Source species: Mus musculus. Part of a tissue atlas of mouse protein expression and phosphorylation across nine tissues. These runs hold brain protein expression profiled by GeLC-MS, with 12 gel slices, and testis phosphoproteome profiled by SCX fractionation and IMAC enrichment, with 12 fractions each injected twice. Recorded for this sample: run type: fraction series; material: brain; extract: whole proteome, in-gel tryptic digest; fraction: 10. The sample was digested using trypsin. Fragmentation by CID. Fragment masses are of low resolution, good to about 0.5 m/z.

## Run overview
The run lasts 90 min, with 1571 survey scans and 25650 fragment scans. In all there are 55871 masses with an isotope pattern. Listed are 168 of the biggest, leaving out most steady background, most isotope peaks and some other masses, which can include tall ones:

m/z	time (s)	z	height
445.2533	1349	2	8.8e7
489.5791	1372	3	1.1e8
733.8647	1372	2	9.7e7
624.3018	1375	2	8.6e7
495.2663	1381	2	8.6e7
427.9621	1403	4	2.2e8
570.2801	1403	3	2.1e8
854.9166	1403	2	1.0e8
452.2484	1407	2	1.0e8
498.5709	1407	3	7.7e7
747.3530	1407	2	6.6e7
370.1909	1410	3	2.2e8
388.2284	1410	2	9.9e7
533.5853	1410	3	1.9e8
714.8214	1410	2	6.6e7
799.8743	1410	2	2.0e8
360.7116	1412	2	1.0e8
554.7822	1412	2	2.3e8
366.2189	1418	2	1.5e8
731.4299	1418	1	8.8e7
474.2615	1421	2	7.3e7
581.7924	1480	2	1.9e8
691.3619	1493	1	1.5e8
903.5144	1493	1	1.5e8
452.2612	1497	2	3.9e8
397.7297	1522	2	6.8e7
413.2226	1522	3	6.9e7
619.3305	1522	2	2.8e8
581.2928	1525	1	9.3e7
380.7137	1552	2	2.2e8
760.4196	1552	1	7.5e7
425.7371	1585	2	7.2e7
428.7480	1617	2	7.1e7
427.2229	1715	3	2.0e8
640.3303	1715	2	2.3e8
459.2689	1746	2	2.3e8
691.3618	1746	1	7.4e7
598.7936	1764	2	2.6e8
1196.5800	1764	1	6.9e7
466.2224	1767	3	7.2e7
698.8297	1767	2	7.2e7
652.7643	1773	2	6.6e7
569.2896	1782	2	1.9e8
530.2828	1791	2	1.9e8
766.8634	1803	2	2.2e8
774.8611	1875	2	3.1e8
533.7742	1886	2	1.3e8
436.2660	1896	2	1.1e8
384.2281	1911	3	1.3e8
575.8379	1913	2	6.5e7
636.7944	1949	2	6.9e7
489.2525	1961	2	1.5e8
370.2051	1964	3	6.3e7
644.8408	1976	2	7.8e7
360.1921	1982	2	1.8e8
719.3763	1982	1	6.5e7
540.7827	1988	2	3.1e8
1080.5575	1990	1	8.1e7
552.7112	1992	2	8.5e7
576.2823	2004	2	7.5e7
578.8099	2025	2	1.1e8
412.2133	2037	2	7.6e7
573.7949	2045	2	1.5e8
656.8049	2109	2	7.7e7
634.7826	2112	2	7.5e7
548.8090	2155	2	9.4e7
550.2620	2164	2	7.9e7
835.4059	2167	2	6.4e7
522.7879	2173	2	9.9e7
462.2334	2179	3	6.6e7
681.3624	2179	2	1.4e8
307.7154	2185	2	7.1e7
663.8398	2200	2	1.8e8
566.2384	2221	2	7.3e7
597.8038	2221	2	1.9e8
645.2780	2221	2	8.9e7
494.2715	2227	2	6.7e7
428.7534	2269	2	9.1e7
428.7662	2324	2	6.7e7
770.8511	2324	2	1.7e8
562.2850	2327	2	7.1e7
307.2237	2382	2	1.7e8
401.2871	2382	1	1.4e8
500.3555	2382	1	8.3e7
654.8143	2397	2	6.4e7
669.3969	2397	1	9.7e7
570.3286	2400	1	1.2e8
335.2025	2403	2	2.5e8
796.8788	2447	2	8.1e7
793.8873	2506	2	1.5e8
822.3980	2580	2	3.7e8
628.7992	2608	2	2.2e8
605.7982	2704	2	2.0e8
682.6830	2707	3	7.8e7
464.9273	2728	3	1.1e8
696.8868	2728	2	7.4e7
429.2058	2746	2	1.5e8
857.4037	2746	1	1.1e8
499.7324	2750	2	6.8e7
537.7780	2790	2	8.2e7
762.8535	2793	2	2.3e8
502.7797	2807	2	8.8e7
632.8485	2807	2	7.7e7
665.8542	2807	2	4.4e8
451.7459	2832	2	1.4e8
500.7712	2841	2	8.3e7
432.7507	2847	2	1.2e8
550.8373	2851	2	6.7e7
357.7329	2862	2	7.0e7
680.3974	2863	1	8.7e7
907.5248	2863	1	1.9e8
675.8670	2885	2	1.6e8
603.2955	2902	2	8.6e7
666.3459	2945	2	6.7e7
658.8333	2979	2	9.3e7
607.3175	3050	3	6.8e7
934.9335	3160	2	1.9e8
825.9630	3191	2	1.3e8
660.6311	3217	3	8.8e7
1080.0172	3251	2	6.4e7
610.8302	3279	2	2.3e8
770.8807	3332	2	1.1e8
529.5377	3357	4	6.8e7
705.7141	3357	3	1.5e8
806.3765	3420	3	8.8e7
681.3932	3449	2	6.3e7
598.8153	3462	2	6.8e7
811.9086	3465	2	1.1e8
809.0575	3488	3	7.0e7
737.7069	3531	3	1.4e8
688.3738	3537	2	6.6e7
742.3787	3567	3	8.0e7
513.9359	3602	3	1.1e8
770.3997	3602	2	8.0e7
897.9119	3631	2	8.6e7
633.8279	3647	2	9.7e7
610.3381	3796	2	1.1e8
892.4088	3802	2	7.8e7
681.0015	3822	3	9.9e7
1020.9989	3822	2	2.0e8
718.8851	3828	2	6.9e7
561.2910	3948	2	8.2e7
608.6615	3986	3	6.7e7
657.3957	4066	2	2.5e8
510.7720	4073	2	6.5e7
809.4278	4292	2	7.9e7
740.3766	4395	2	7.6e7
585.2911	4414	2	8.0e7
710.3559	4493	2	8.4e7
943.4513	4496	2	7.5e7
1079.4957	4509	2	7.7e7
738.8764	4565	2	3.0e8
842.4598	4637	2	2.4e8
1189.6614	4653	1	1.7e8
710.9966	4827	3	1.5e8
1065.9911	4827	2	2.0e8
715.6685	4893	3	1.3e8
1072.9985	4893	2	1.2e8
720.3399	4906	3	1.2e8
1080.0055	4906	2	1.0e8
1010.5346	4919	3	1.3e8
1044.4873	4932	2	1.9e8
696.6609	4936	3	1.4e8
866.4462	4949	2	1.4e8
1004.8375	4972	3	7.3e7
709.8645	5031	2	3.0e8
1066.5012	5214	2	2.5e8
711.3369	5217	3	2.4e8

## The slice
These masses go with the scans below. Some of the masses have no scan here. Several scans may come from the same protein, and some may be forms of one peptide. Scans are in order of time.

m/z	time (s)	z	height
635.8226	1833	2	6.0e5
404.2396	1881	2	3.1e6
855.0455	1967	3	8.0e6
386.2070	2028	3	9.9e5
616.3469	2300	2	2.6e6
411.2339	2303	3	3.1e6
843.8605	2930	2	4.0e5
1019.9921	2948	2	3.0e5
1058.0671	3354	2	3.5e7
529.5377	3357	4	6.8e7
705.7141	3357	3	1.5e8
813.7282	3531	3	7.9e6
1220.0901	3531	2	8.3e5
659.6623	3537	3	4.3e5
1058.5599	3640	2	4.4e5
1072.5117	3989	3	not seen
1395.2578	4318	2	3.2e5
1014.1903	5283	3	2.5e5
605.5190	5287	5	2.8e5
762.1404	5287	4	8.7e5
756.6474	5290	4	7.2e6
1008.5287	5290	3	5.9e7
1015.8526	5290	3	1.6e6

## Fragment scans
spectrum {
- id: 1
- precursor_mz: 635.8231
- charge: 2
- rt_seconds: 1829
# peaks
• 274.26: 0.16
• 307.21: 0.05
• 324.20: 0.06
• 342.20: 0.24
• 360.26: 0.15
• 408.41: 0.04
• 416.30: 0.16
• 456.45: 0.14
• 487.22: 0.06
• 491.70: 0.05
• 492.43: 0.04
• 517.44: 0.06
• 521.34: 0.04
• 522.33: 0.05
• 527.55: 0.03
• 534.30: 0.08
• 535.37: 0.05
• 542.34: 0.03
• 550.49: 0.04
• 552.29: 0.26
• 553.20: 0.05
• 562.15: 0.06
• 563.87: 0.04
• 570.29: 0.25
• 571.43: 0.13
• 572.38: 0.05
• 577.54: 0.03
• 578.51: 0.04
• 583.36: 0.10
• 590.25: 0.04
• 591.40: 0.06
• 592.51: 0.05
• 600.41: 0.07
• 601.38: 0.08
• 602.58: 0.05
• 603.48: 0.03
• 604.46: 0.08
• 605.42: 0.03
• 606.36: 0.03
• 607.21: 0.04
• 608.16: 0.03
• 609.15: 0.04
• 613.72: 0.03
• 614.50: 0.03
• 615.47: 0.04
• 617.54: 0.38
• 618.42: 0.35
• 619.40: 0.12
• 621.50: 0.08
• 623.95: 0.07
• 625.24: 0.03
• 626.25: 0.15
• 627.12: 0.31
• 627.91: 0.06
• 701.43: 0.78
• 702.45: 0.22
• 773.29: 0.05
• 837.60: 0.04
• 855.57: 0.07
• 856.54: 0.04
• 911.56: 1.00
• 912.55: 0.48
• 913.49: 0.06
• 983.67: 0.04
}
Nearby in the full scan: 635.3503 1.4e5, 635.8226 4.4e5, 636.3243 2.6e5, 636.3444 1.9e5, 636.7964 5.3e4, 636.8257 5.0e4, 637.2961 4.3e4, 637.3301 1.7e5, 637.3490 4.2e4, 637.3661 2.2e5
Annotated peaks: y4 416.30, y5 517.44, y6 604.46, y7 701.43, y9 911.56, y9++ 456.45, y12++ 563.87, b5 360.26, b7 570.29, b10 855.57, b5-H2O 342.20, b7-H2O 552.29, a7 542.34, precursor-H2O++ 627.12, b7-H2O iso1 553.20, y6 iso1 605.42, y7 iso1 702.45, b10 iso1 856.54, y9 iso1 912.55
Peptide call: GSGSAPLPSTPGSR
How sure: confident

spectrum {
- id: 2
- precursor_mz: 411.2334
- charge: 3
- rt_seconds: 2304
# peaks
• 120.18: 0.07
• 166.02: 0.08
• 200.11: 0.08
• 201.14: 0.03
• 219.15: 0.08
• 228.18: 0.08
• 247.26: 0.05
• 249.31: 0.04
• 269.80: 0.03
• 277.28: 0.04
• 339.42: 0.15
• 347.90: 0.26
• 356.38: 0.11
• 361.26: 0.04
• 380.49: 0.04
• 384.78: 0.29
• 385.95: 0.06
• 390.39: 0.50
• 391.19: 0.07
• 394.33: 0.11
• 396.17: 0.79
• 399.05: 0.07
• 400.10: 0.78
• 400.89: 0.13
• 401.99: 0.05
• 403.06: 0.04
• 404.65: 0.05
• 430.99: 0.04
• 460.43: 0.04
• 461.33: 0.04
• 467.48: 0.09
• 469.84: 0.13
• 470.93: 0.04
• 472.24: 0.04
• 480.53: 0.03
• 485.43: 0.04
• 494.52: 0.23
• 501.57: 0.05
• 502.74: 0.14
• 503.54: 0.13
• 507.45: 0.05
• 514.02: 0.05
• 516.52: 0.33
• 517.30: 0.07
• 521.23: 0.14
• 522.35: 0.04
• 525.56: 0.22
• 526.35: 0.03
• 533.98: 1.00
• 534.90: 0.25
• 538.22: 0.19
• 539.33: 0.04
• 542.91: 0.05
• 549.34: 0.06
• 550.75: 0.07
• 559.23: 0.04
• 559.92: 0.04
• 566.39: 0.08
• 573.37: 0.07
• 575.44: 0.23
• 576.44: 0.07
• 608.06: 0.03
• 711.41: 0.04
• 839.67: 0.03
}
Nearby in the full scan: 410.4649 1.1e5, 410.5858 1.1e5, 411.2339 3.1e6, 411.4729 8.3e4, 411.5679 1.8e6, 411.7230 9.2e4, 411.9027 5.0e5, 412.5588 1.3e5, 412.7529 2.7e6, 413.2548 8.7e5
Annotated peaks: y1 166.02, y4 538.22, y6++ 390.39, y8++ 502.74, b2 228.18, b5 566.39, b6++ 347.90, b7++ 396.17, b8++ 469.84, b9++ 533.98, y4-NH3 521.23, a2 200.11, b3 or b9+++ 356.38, immonium F 120.18, y4-NH3 iso1 522.35, y4 iso1 539.33
Peptide call: NLKPIKPM[Oxidation]QF
How sure: confident

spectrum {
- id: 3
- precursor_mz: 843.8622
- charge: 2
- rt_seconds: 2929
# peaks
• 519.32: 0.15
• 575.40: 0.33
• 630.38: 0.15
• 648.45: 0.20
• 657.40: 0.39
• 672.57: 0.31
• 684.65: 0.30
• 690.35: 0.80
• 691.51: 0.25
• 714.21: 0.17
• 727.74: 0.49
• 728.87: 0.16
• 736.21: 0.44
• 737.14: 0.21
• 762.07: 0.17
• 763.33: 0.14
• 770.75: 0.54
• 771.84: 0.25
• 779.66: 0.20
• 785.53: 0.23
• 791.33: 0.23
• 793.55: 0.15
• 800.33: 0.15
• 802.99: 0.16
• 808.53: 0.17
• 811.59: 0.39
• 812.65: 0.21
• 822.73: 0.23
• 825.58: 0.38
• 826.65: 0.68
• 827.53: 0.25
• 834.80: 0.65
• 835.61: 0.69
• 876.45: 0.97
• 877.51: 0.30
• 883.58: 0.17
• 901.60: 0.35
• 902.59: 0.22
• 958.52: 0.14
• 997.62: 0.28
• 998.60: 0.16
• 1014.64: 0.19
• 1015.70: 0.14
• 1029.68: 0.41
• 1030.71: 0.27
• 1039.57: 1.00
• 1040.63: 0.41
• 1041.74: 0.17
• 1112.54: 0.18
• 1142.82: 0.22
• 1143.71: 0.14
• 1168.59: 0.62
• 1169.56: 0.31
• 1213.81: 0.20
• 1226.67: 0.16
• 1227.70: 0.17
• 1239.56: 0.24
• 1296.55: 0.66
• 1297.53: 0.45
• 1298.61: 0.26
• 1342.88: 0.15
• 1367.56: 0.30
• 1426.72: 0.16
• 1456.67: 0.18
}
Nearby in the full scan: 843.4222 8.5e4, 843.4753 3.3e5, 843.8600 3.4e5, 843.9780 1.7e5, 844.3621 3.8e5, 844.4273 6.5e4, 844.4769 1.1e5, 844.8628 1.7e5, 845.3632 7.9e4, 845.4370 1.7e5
Annotated peaks: y5 575.40, y6 690.35, y7 876.45, y8 1039.57, y9 1168.59, y10 1239.56, y11 1296.55, y12 1367.56, y12++ 684.65, b6 519.32, b7 648.45, b8 811.59, b9 997.62, b10 1112.54, b11 1226.67, b7-H2O 630.38, b8-H2O 793.55, precursor-H2O++ 834.80, y6 iso1 691.51, b8 iso1 812.65, y7 iso1 877.51, b9 iso1 998.60, y8 iso1 1040.63, y9 iso1 1169.56, y11 iso1 1297.53
Peptide call: YGVAGAEYWDNNDGR
How sure: confident

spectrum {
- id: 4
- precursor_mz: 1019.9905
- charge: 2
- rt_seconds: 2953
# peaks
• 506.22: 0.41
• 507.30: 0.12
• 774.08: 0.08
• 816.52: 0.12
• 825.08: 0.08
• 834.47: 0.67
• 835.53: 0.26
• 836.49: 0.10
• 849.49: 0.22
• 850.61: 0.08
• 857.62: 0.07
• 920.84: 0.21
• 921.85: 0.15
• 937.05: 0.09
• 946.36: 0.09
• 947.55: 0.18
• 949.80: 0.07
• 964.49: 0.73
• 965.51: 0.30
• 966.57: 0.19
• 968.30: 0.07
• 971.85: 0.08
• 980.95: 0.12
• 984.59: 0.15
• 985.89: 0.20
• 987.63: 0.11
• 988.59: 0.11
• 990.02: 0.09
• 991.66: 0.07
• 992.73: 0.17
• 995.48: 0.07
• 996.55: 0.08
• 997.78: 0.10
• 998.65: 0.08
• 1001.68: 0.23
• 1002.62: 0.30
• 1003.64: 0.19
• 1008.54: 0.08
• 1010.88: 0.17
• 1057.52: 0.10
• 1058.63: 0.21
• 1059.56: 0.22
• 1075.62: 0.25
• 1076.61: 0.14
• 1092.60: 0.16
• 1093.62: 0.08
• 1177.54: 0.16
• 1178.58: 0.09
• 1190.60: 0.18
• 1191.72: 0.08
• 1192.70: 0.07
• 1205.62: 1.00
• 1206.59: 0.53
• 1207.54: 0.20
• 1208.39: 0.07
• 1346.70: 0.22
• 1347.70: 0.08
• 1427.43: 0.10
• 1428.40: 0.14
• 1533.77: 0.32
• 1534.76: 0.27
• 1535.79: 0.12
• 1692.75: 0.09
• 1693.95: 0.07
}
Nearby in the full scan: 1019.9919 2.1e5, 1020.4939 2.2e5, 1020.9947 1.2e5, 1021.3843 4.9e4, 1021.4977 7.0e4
Annotated peaks: y7 834.47, y8 947.55, y9 1075.62, y10 1190.60, y13 1533.77, y14++ 825.08, b4 506.22, b7 849.49, b8 964.49, b9 1092.60, b10 1205.62, b14 1692.75, precursor-H2O++ 1010.88, b4 iso1 507.30, y7 iso1 835.53, b7 iso1 850.61, b8 iso1 965.51, y9 iso1 1076.61, b9 iso1 1093.62, y10 iso1 1191.72, b10 iso1 1206.59, y13 iso1 1534.76
Peptide call: RYADLTEDQLPSC[Propionamide]ESLK
How sure: doubtful

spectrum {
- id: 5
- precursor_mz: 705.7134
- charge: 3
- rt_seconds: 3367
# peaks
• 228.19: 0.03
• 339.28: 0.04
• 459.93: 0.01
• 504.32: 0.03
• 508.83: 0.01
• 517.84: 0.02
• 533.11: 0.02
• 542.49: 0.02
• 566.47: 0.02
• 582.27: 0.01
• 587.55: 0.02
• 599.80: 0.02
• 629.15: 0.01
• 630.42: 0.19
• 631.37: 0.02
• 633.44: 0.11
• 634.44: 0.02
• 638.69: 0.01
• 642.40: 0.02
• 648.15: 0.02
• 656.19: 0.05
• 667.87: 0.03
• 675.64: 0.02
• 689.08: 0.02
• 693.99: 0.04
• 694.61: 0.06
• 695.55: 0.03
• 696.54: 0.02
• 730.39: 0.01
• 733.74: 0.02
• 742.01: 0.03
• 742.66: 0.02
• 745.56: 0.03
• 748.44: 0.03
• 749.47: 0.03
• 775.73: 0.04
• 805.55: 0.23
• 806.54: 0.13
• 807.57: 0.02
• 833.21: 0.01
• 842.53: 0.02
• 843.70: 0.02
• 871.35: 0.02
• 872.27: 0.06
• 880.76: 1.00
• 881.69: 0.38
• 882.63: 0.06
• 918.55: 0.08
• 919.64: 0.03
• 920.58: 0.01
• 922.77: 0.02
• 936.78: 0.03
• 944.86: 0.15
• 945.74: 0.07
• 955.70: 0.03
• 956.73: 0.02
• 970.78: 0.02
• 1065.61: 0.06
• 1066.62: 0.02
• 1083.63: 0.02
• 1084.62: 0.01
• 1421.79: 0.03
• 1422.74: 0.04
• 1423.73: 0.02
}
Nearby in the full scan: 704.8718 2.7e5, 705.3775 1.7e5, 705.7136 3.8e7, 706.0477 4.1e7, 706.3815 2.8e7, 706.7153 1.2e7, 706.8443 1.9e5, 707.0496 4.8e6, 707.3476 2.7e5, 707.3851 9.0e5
Against scan 2, the neutral mass is about 883.44 Da heavier. Shared peaks include scan 2's b2 and b5. Shifted by that mass, divided by the ion's charge: scan 2's y4 to 1421.79 (y12 here), y8++ to 944.86 (y16++ here).
Annotated peaks: y4 504.32, y5 633.44, y6 748.44, y7 805.55, y8 918.55, y9 1065.61, y12 1421.79, y13++ 775.73, y15++ 880.76, y16++ 944.86, y16+++ 630.42, b2 228.19, b5 566.47, b6 694.61, b11++ 656.19, b13++ 742.01, b3-NH3 339.28, y5 iso1 634.44, b6 iso1 695.55, y8 iso1 919.64, y9 iso1 1066.62
Peptide call: NLKPIKPMQFLGDEETVR
How sure: confident

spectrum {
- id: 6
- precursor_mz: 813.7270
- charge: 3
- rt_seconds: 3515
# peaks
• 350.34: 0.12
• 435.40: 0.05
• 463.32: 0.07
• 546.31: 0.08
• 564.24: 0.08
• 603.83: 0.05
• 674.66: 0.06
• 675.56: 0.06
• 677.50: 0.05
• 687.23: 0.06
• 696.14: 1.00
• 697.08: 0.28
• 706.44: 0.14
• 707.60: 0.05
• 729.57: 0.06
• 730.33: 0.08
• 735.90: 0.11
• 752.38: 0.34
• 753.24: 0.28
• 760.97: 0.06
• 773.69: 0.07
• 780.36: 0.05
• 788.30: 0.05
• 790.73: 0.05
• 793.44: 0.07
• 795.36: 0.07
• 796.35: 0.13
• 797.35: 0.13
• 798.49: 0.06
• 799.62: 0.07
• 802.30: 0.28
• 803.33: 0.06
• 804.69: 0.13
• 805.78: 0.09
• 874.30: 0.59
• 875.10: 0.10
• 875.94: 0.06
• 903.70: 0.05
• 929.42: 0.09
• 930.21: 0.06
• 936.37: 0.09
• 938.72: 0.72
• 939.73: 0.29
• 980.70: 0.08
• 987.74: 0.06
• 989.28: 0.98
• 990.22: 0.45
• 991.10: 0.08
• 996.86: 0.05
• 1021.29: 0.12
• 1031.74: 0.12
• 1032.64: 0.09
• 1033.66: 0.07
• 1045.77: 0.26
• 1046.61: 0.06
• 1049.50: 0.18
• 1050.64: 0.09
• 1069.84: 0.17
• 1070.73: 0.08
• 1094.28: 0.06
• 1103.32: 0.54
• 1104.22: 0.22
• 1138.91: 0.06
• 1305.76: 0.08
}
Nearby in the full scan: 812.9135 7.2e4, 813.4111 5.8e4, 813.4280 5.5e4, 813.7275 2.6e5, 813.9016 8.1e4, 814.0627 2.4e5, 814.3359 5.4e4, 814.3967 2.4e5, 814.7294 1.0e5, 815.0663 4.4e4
Annotated peaks: y8 903.70, y10++ 603.83, y12++ 696.14, y13++ 752.38, y15++ 874.30, y16++ 938.72, y17++ 989.28, y18++ 1045.77, y19++ 1103.32, y19+++ 735.90, b3 350.34, b4 463.32, b5 564.24, b8 936.37, b9 1049.50, y16-H2O++ 929.42, b5-H2O 546.31, a7 780.36, b9 iso1 1050.64
Peptide call: YADLTEDQLPSC[Carbamidomethyl]E[Methyl]SLKDTIAR
How sure: leaning
Lower-ranked matches: YADLTEDQLPSC[Carbamidomethyl]ESLK[Methyl]DTIAR [doubtful]; YADLTEDQLPSC[Carbamidomethyl]ESLKD[Methyl]TIAR [doubtful]

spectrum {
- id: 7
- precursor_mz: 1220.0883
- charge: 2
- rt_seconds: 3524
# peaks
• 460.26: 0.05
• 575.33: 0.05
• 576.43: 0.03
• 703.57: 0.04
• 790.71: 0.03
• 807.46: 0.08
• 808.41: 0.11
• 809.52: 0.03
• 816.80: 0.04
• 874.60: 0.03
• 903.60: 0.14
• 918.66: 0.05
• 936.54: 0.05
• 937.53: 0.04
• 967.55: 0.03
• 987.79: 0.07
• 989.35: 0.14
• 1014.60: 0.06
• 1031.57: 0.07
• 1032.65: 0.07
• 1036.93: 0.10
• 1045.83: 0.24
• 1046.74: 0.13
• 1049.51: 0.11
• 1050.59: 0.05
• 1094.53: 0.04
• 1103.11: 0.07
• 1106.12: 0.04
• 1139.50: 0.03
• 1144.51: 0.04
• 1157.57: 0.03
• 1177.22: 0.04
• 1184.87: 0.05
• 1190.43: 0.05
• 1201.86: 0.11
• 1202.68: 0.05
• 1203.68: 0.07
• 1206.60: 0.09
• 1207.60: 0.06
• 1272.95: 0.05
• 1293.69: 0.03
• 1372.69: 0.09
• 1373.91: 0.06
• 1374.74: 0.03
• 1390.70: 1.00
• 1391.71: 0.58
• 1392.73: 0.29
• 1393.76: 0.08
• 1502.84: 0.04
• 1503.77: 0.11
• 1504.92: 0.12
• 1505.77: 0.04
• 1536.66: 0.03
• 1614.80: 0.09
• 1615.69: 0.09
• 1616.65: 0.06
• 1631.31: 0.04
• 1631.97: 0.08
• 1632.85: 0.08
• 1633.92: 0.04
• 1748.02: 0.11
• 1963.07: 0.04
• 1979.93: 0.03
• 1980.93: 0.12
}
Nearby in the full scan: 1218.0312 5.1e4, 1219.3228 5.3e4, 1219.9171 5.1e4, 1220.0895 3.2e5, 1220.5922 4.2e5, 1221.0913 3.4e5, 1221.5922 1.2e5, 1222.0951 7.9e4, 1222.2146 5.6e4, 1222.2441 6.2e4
Annotated peaks: y4 460.26, y5 575.33, y6 703.57, y8 903.60, y10 1206.60, y11 1293.69, y12 1390.70, y13 1503.77, y14 1631.97, y17++ 989.35, y18++ 1045.83, y19++ 1103.11, b7 808.41, b8 936.54, b9 1049.51, b13 1536.66, b17 1979.93, y12-H2O 1372.69, y14-NH3 1614.80, b9-H2O 1031.57, b9-NH3 1032.65, b17-NH3 1963.07, b7 iso1 809.52, b9 iso1 1050.59, y10 iso1 1207.60, y12 iso1 1391.71, y13 iso1 1504.92, y14-NH3 iso1 1615.69, y14 iso1 1632.85
Peptide call: YADLTEDQLPSC[Carbamidomethyl]E[Methyl]SLKDTIAR
How sure: fairly confident

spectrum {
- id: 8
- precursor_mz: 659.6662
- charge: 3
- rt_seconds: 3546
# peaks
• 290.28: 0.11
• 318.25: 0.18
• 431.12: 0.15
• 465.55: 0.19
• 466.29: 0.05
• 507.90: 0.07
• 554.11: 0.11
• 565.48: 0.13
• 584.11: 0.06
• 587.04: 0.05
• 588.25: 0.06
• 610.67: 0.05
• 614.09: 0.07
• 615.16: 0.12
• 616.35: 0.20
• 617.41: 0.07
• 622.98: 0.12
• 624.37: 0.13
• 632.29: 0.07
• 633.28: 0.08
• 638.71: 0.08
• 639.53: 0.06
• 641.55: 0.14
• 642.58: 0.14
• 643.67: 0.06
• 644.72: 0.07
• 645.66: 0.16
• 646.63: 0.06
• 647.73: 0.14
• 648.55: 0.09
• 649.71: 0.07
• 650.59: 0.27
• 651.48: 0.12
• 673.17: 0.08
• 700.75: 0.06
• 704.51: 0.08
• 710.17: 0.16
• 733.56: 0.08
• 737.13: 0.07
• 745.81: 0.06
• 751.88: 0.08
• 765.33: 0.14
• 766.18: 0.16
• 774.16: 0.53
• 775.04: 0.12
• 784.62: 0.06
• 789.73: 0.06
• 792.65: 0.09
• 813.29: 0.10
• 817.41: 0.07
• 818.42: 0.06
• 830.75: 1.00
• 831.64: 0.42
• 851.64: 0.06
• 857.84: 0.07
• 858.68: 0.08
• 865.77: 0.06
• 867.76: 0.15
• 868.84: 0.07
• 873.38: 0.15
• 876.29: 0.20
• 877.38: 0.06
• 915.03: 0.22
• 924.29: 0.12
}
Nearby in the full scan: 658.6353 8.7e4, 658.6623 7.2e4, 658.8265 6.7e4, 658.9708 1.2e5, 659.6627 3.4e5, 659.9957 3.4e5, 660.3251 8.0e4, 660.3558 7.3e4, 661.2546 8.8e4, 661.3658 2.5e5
Annotated peaks: y6 650.59, y10++ 507.90, y11++ 565.48, y12++ 645.66, y13++ 710.17, y14++ 774.16, y15++ 830.75, y16+++ 616.35, b2 318.25, b10++ 615.16, b15++ 867.76, a2 290.28, y6 iso1 651.48
Peptide call: MWIQEC[Carbamidomethyl]N[Deamidated]GHAVPPLVPK
How sure: leaning

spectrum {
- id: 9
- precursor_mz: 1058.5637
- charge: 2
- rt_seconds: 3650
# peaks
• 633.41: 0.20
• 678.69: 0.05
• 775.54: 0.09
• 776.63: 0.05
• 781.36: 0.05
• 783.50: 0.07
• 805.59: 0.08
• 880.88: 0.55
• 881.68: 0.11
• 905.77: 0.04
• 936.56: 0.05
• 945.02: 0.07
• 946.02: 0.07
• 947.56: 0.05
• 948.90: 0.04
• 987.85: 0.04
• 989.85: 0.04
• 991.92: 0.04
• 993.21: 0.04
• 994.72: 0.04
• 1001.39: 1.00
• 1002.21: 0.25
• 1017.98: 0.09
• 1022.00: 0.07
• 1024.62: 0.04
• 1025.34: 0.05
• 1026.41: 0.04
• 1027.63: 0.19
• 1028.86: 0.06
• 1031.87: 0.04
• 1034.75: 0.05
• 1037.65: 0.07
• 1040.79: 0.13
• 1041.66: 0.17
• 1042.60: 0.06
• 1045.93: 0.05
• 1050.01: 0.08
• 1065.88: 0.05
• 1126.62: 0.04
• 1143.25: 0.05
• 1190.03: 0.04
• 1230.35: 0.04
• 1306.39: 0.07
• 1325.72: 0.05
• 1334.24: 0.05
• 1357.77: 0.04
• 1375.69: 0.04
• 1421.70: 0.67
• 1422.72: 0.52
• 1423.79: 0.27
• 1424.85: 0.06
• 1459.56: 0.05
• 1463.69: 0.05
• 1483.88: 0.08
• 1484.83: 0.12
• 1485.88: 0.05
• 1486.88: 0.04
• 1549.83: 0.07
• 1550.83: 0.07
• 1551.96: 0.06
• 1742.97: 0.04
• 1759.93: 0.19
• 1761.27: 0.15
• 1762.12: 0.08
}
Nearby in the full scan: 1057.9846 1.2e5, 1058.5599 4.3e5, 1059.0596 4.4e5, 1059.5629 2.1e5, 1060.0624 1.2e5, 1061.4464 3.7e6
Annotated peaks: y5 633.41, y11 1325.72, y12 1422.72, y15++ 880.88, y16++ 945.02, y17++ 1001.39, b13 1483.88, y15-H2O 1742.97, y12 iso1 1423.79
Peptide call: NLKPIKPMQ[Deamidated]FLGDEETVR
How sure: doubtful
Lower-ranked matches: N[Deamidated]LKPIKPMQFLGDEETVR [doubtful]

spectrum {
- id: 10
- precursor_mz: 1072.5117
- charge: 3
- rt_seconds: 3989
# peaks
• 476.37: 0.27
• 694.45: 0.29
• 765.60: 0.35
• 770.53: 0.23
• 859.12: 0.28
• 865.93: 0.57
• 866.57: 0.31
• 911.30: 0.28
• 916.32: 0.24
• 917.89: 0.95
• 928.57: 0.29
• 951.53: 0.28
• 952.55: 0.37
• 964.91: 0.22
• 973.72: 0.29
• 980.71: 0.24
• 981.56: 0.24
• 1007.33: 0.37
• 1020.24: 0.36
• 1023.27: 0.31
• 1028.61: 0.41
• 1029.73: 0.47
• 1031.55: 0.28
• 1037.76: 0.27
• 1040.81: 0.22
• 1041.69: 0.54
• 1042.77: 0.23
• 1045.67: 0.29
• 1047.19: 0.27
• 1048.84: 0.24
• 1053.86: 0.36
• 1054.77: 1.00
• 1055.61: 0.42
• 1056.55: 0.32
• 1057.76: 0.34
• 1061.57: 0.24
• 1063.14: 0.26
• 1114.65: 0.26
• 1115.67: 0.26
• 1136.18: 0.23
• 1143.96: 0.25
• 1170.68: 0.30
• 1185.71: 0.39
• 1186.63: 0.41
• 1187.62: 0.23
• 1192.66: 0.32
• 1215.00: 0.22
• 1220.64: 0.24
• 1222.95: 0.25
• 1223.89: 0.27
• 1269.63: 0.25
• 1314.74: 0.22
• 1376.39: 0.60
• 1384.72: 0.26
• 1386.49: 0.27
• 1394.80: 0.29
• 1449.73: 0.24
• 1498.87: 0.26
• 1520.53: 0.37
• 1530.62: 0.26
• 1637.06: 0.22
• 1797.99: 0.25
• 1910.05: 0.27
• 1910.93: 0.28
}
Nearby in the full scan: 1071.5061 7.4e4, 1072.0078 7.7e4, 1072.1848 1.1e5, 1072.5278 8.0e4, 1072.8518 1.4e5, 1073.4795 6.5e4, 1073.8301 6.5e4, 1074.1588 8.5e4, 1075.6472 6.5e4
Annotated peaks: y6 765.60, y7 928.57, y8 1041.69, y9 1170.68, y10 1269.63, y11 1384.72, y12 1498.87, y16++ 911.30, b6 770.53, b8 980.71, b11 1394.80, b16++ 916.32, b17++ 973.72, b18++ 1023.27, b20++ 1143.96, b26++ 1520.53, b15++ or y22+++ 859.12, y8 iso1 1042.77
Peptide call: C[Carbamidomethyl]QRPVEPLWVEGAGHNDVELYGQYLER picked at isotope +1
How sure: leaning
Lower-ranked matches: C[Carbamidomethyl]QRPVEPLWVEGAGHN[Deamidated]DVELYGQYLER [doubtful]

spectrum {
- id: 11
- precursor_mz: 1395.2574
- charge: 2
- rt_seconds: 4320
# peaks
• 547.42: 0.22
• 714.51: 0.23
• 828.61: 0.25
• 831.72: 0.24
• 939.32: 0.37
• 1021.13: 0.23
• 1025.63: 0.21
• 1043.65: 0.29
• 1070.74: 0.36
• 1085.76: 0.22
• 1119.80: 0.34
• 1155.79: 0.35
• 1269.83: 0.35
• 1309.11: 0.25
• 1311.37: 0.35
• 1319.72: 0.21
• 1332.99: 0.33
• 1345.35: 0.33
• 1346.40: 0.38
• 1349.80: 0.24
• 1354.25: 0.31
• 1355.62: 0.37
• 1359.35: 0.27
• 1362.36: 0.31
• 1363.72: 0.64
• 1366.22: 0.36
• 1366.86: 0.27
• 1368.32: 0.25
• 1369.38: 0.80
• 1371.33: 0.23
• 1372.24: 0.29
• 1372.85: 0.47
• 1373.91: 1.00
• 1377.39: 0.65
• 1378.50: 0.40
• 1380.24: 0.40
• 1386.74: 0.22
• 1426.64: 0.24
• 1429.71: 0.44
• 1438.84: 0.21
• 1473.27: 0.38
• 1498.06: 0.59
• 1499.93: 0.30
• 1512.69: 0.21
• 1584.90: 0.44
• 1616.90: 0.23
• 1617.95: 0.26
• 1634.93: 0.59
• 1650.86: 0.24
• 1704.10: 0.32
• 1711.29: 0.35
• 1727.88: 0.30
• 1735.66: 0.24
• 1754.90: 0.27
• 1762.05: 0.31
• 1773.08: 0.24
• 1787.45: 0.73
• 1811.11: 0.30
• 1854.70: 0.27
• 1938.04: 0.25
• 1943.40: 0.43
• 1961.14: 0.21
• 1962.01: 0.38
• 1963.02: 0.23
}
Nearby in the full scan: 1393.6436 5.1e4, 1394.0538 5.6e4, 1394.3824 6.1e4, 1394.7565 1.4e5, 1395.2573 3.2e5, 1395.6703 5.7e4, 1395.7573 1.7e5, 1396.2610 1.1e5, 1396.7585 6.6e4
Annotated peaks: y8 828.61, y11 1085.76, b10 1155.79, b15 1704.10, b18 1961.14, y7-NH3 714.51, y16-NH3 1616.90, b9-NH3 1025.63, precursor-NH3++ 1386.74, y16-NH3 iso1 1617.95
Peptide call: YGIRPENVIIYGQSIGTVPSVDLAAR picked at isotope +1
How sure: doubtful
Lower-ranked matches: YGIRPEN[Deamidated]VIIYGQSIGTVPSVDLAAR [doubtful]; YGIRPENVIIYGQ[Deamidated]SIGTVPSVDLAAR [doubtful]

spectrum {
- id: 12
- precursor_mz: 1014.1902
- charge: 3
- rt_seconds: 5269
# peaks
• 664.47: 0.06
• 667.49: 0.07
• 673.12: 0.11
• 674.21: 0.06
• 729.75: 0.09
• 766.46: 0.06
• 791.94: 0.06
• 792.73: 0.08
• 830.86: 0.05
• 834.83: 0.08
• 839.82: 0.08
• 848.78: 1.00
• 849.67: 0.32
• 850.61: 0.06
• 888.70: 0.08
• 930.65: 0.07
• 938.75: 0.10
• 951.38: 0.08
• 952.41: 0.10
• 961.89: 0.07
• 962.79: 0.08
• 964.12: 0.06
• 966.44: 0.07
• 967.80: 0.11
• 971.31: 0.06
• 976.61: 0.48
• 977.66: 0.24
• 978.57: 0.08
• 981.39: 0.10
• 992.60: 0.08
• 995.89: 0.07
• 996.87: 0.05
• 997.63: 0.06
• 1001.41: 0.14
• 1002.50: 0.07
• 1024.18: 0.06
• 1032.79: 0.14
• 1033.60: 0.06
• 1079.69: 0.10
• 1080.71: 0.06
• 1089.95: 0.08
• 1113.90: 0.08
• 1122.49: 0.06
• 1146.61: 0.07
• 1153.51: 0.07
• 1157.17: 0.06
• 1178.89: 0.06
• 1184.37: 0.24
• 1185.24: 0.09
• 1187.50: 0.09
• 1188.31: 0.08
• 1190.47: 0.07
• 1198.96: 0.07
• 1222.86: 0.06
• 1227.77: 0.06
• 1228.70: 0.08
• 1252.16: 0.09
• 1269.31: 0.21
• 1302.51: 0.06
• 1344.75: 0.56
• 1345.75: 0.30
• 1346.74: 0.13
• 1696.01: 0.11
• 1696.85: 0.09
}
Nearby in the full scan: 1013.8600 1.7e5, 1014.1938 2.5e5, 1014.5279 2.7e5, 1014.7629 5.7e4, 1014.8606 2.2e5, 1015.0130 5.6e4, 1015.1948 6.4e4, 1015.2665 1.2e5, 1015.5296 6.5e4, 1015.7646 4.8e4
Annotated peaks: y5 667.49, y8 976.61, y10 1146.61, y12 1344.75, y12++ 673.12, y13++ 729.75, y17++ 981.39, b9 966.44, b10 1079.69, b14++ 792.73, b15++ 848.78, b22++ 1187.50, b23++ 1269.31, b16-H2O++ 888.70, b18-H2O++ 967.80, b19-H2O++ 1024.18, y8 iso1 977.66, b10 iso1 1080.71, y12 iso1 1345.75
Peptide call: HLEGLSEEAIM[Oxidation]ELN[Deamidated]LPTGIPIVYELDK
How sure: tentative
Lower-ranked matches: HLEGLSEEAIM[Oxidation]ELNLPTGIPIVYELDK picked at isotope +1 [doubtful]

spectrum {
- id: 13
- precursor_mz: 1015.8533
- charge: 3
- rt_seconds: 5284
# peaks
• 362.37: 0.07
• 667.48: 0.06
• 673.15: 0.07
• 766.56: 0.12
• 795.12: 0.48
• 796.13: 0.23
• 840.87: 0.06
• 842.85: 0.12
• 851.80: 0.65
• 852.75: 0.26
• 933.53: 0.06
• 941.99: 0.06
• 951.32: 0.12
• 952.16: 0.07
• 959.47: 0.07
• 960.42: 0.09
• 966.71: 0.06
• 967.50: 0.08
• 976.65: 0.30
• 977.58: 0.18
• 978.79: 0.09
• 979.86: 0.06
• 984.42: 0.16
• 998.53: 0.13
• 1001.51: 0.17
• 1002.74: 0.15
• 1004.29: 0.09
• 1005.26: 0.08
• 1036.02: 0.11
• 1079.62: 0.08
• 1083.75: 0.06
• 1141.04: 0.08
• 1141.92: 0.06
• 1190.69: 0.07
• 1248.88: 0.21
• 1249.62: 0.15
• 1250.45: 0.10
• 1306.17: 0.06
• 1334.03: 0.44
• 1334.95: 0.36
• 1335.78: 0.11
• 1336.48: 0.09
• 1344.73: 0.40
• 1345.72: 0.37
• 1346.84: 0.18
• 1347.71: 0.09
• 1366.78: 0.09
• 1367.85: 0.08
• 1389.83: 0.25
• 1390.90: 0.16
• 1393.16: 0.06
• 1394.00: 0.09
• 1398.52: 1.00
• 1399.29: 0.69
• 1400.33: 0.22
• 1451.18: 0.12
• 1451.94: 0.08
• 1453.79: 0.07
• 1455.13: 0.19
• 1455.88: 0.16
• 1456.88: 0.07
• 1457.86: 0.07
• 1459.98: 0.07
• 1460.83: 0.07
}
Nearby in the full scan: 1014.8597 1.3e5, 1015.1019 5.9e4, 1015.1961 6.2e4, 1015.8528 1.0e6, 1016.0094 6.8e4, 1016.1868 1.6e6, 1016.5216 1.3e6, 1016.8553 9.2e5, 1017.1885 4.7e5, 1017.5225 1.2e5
Annotated peaks: y5 667.48, y8 976.65, y12 1344.73, y12++ 673.15, y17++ 984.42, y22++ 1248.88, y24++ 1334.03, y25++ 1398.52, y26++ 1455.13, b10 1079.62, b14++ 795.12, b15++ 851.80, b24++ 1336.48, y8-NH3 959.47, y6 or b7 766.56, b21++ or y20++ 1141.04, y8 iso1 977.58, y12 iso1 1345.72
Peptide call: HLEGLSEEAIMELNLPTGIPIVYELDK, carrying a sodium ion in place of a proton (+21.982 Da) at an undetermined site
How sure: fairly confident

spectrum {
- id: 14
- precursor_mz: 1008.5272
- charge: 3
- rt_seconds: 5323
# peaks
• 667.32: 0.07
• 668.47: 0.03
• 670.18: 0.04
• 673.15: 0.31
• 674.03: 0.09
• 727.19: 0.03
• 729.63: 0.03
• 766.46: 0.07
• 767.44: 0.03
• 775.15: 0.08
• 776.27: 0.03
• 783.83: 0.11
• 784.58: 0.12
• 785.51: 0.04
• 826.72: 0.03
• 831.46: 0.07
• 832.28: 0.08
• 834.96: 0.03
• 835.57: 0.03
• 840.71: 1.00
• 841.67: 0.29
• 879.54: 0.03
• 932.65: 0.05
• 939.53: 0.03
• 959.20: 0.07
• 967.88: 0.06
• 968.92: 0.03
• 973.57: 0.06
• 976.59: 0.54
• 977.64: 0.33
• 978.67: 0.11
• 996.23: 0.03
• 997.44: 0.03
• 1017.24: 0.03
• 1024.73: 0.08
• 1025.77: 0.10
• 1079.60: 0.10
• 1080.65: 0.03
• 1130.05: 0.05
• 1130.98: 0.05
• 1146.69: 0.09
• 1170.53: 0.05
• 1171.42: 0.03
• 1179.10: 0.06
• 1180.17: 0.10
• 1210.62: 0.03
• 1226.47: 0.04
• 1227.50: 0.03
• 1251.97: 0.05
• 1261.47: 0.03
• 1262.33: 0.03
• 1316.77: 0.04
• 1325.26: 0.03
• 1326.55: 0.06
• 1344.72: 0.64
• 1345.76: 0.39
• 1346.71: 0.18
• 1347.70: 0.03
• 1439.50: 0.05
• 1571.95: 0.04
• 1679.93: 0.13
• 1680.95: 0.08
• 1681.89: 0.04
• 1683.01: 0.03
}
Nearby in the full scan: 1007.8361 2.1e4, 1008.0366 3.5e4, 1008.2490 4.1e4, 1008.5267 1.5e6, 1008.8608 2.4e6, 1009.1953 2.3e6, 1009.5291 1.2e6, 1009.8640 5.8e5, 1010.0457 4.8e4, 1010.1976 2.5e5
Compared with scan 13, this peptide measures about 21.98 Da lighter. Shared peaks include that scan's b10, y5, y8, y12 and y12++. Shifted by that mass, divided by the ion's charge: scan 13's b14++ to 783.83, b15++ to 840.71, b24++ to 1325.26.
Annotated peaks: y5 667.32, y7 879.54, y8 976.59, y10 1146.69, y12 1344.72, y12++ 673.15, y13++ 729.63, y14 1571.95, b10 1079.60, b11 1210.62, b14++ 783.83, b15 1679.93, b15++ 840.71, b17++ 939.53, b19++ 1024.73, b22++ 1179.10, b24++ 1325.26, b26++ 1439.50, y5 iso1 668.47, y8 iso1 977.64, b10 iso1 1080.65, y12 iso1 1345.76, b15 iso1 1680.95
Peptide call: HLEGLSEEAIMELNLPTGIPIVYELDK
How sure: confident

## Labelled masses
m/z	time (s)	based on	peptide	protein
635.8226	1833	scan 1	GSGSAPLPSTPGSR	Ppp1r3d
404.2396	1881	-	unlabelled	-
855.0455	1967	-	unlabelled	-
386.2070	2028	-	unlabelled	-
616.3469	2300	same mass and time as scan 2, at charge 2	NLKPIKPM[Oxidation]QF	Pgam1
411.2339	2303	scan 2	NLKPIKPM[Oxidation]QF	Pgam1
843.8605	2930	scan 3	YGVAGAEYWDNNDGR	Ppp1r3d
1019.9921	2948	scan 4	RYADLTEDQLPSC[Propionamide]ESLK (only a guess)	Pgam1, if the peptide is right
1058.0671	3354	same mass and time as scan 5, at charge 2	NLKPIKPMQFLGDEETVR	Pgam1
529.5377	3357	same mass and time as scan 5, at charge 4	NLKPIKPMQFLGDEETVR	Pgam1
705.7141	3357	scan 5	NLKPIKPMQFLGDEETVR	Pgam1
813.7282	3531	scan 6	YADLTEDQLPSC[Carbamidomethyl]E[Methyl]SLKDTIAR (site uncertain)	Pgam1
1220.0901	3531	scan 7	YADLTEDQLPSC[Carbamidomethyl]E[Methyl]SLKDTIAR	Pgam1
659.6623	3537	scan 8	MWIQEC[Carbamidomethyl]N[Deamidated]GHAVPPLVPK (uncertain)	Rab33a, if the peptide is right
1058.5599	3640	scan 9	NLKPIKPMQ[Deamidated]FLGDEETVR (only a guess)	Pgam1, if the peptide is right
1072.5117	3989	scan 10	C[Carbamidomethyl]QRPVEPLWVEGAGHNDVELYGQYLER picked at isotope +1 (uncertain)	Abhd17b
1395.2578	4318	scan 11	YGIRPENVIIYGQSIGTVPSVDLAAR picked at isotope +1 (only a guess)	Abhd17b, if the peptide is right
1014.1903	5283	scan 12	HLEGLSEEAIM[Oxidation]ELN[Deamidated]LPTGIPIVYELDK (uncertain)	Pgam1, if the peptide is right
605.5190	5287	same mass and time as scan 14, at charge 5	HLEGLSEEAIMELNLPTGIPIVYELDK	Pgam1
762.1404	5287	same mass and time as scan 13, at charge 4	HLEGLSEEAIMELNLPTGIPIVYELDK, carrying a sodium ion in place of a proton (+21.982 Da) at an undetermined site	Pgam1
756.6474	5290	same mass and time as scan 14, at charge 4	HLEGLSEEAIMELNLPTGIPIVYELDK	Pgam1
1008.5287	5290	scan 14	HLEGLSEEAIMELNLPTGIPIVYELDK	Pgam1
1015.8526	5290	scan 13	HLEGLSEEAIMELNLPTGIPIVYELDK with a sodium ion in place of a proton (+21.982 Da); the site is not settled	Pgam1

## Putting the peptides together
- Scans 1 and 3: 2 peptides of Protein phosphatase 1 regulatory subunit (Ppp1r3d, A2AJW4). These scans cover residues 4-17 and 239-253 of its 279 residues.
- Scans 2, 5, 6, 7, 13 and 14: 4 peptides of Phosphoglycerate mutase 1 (Pgam1, Q9DBJ1). These scans cover residues 142-162 and 196-240 of its 254 residues. Scans 4, 9 and 12 may belong here too.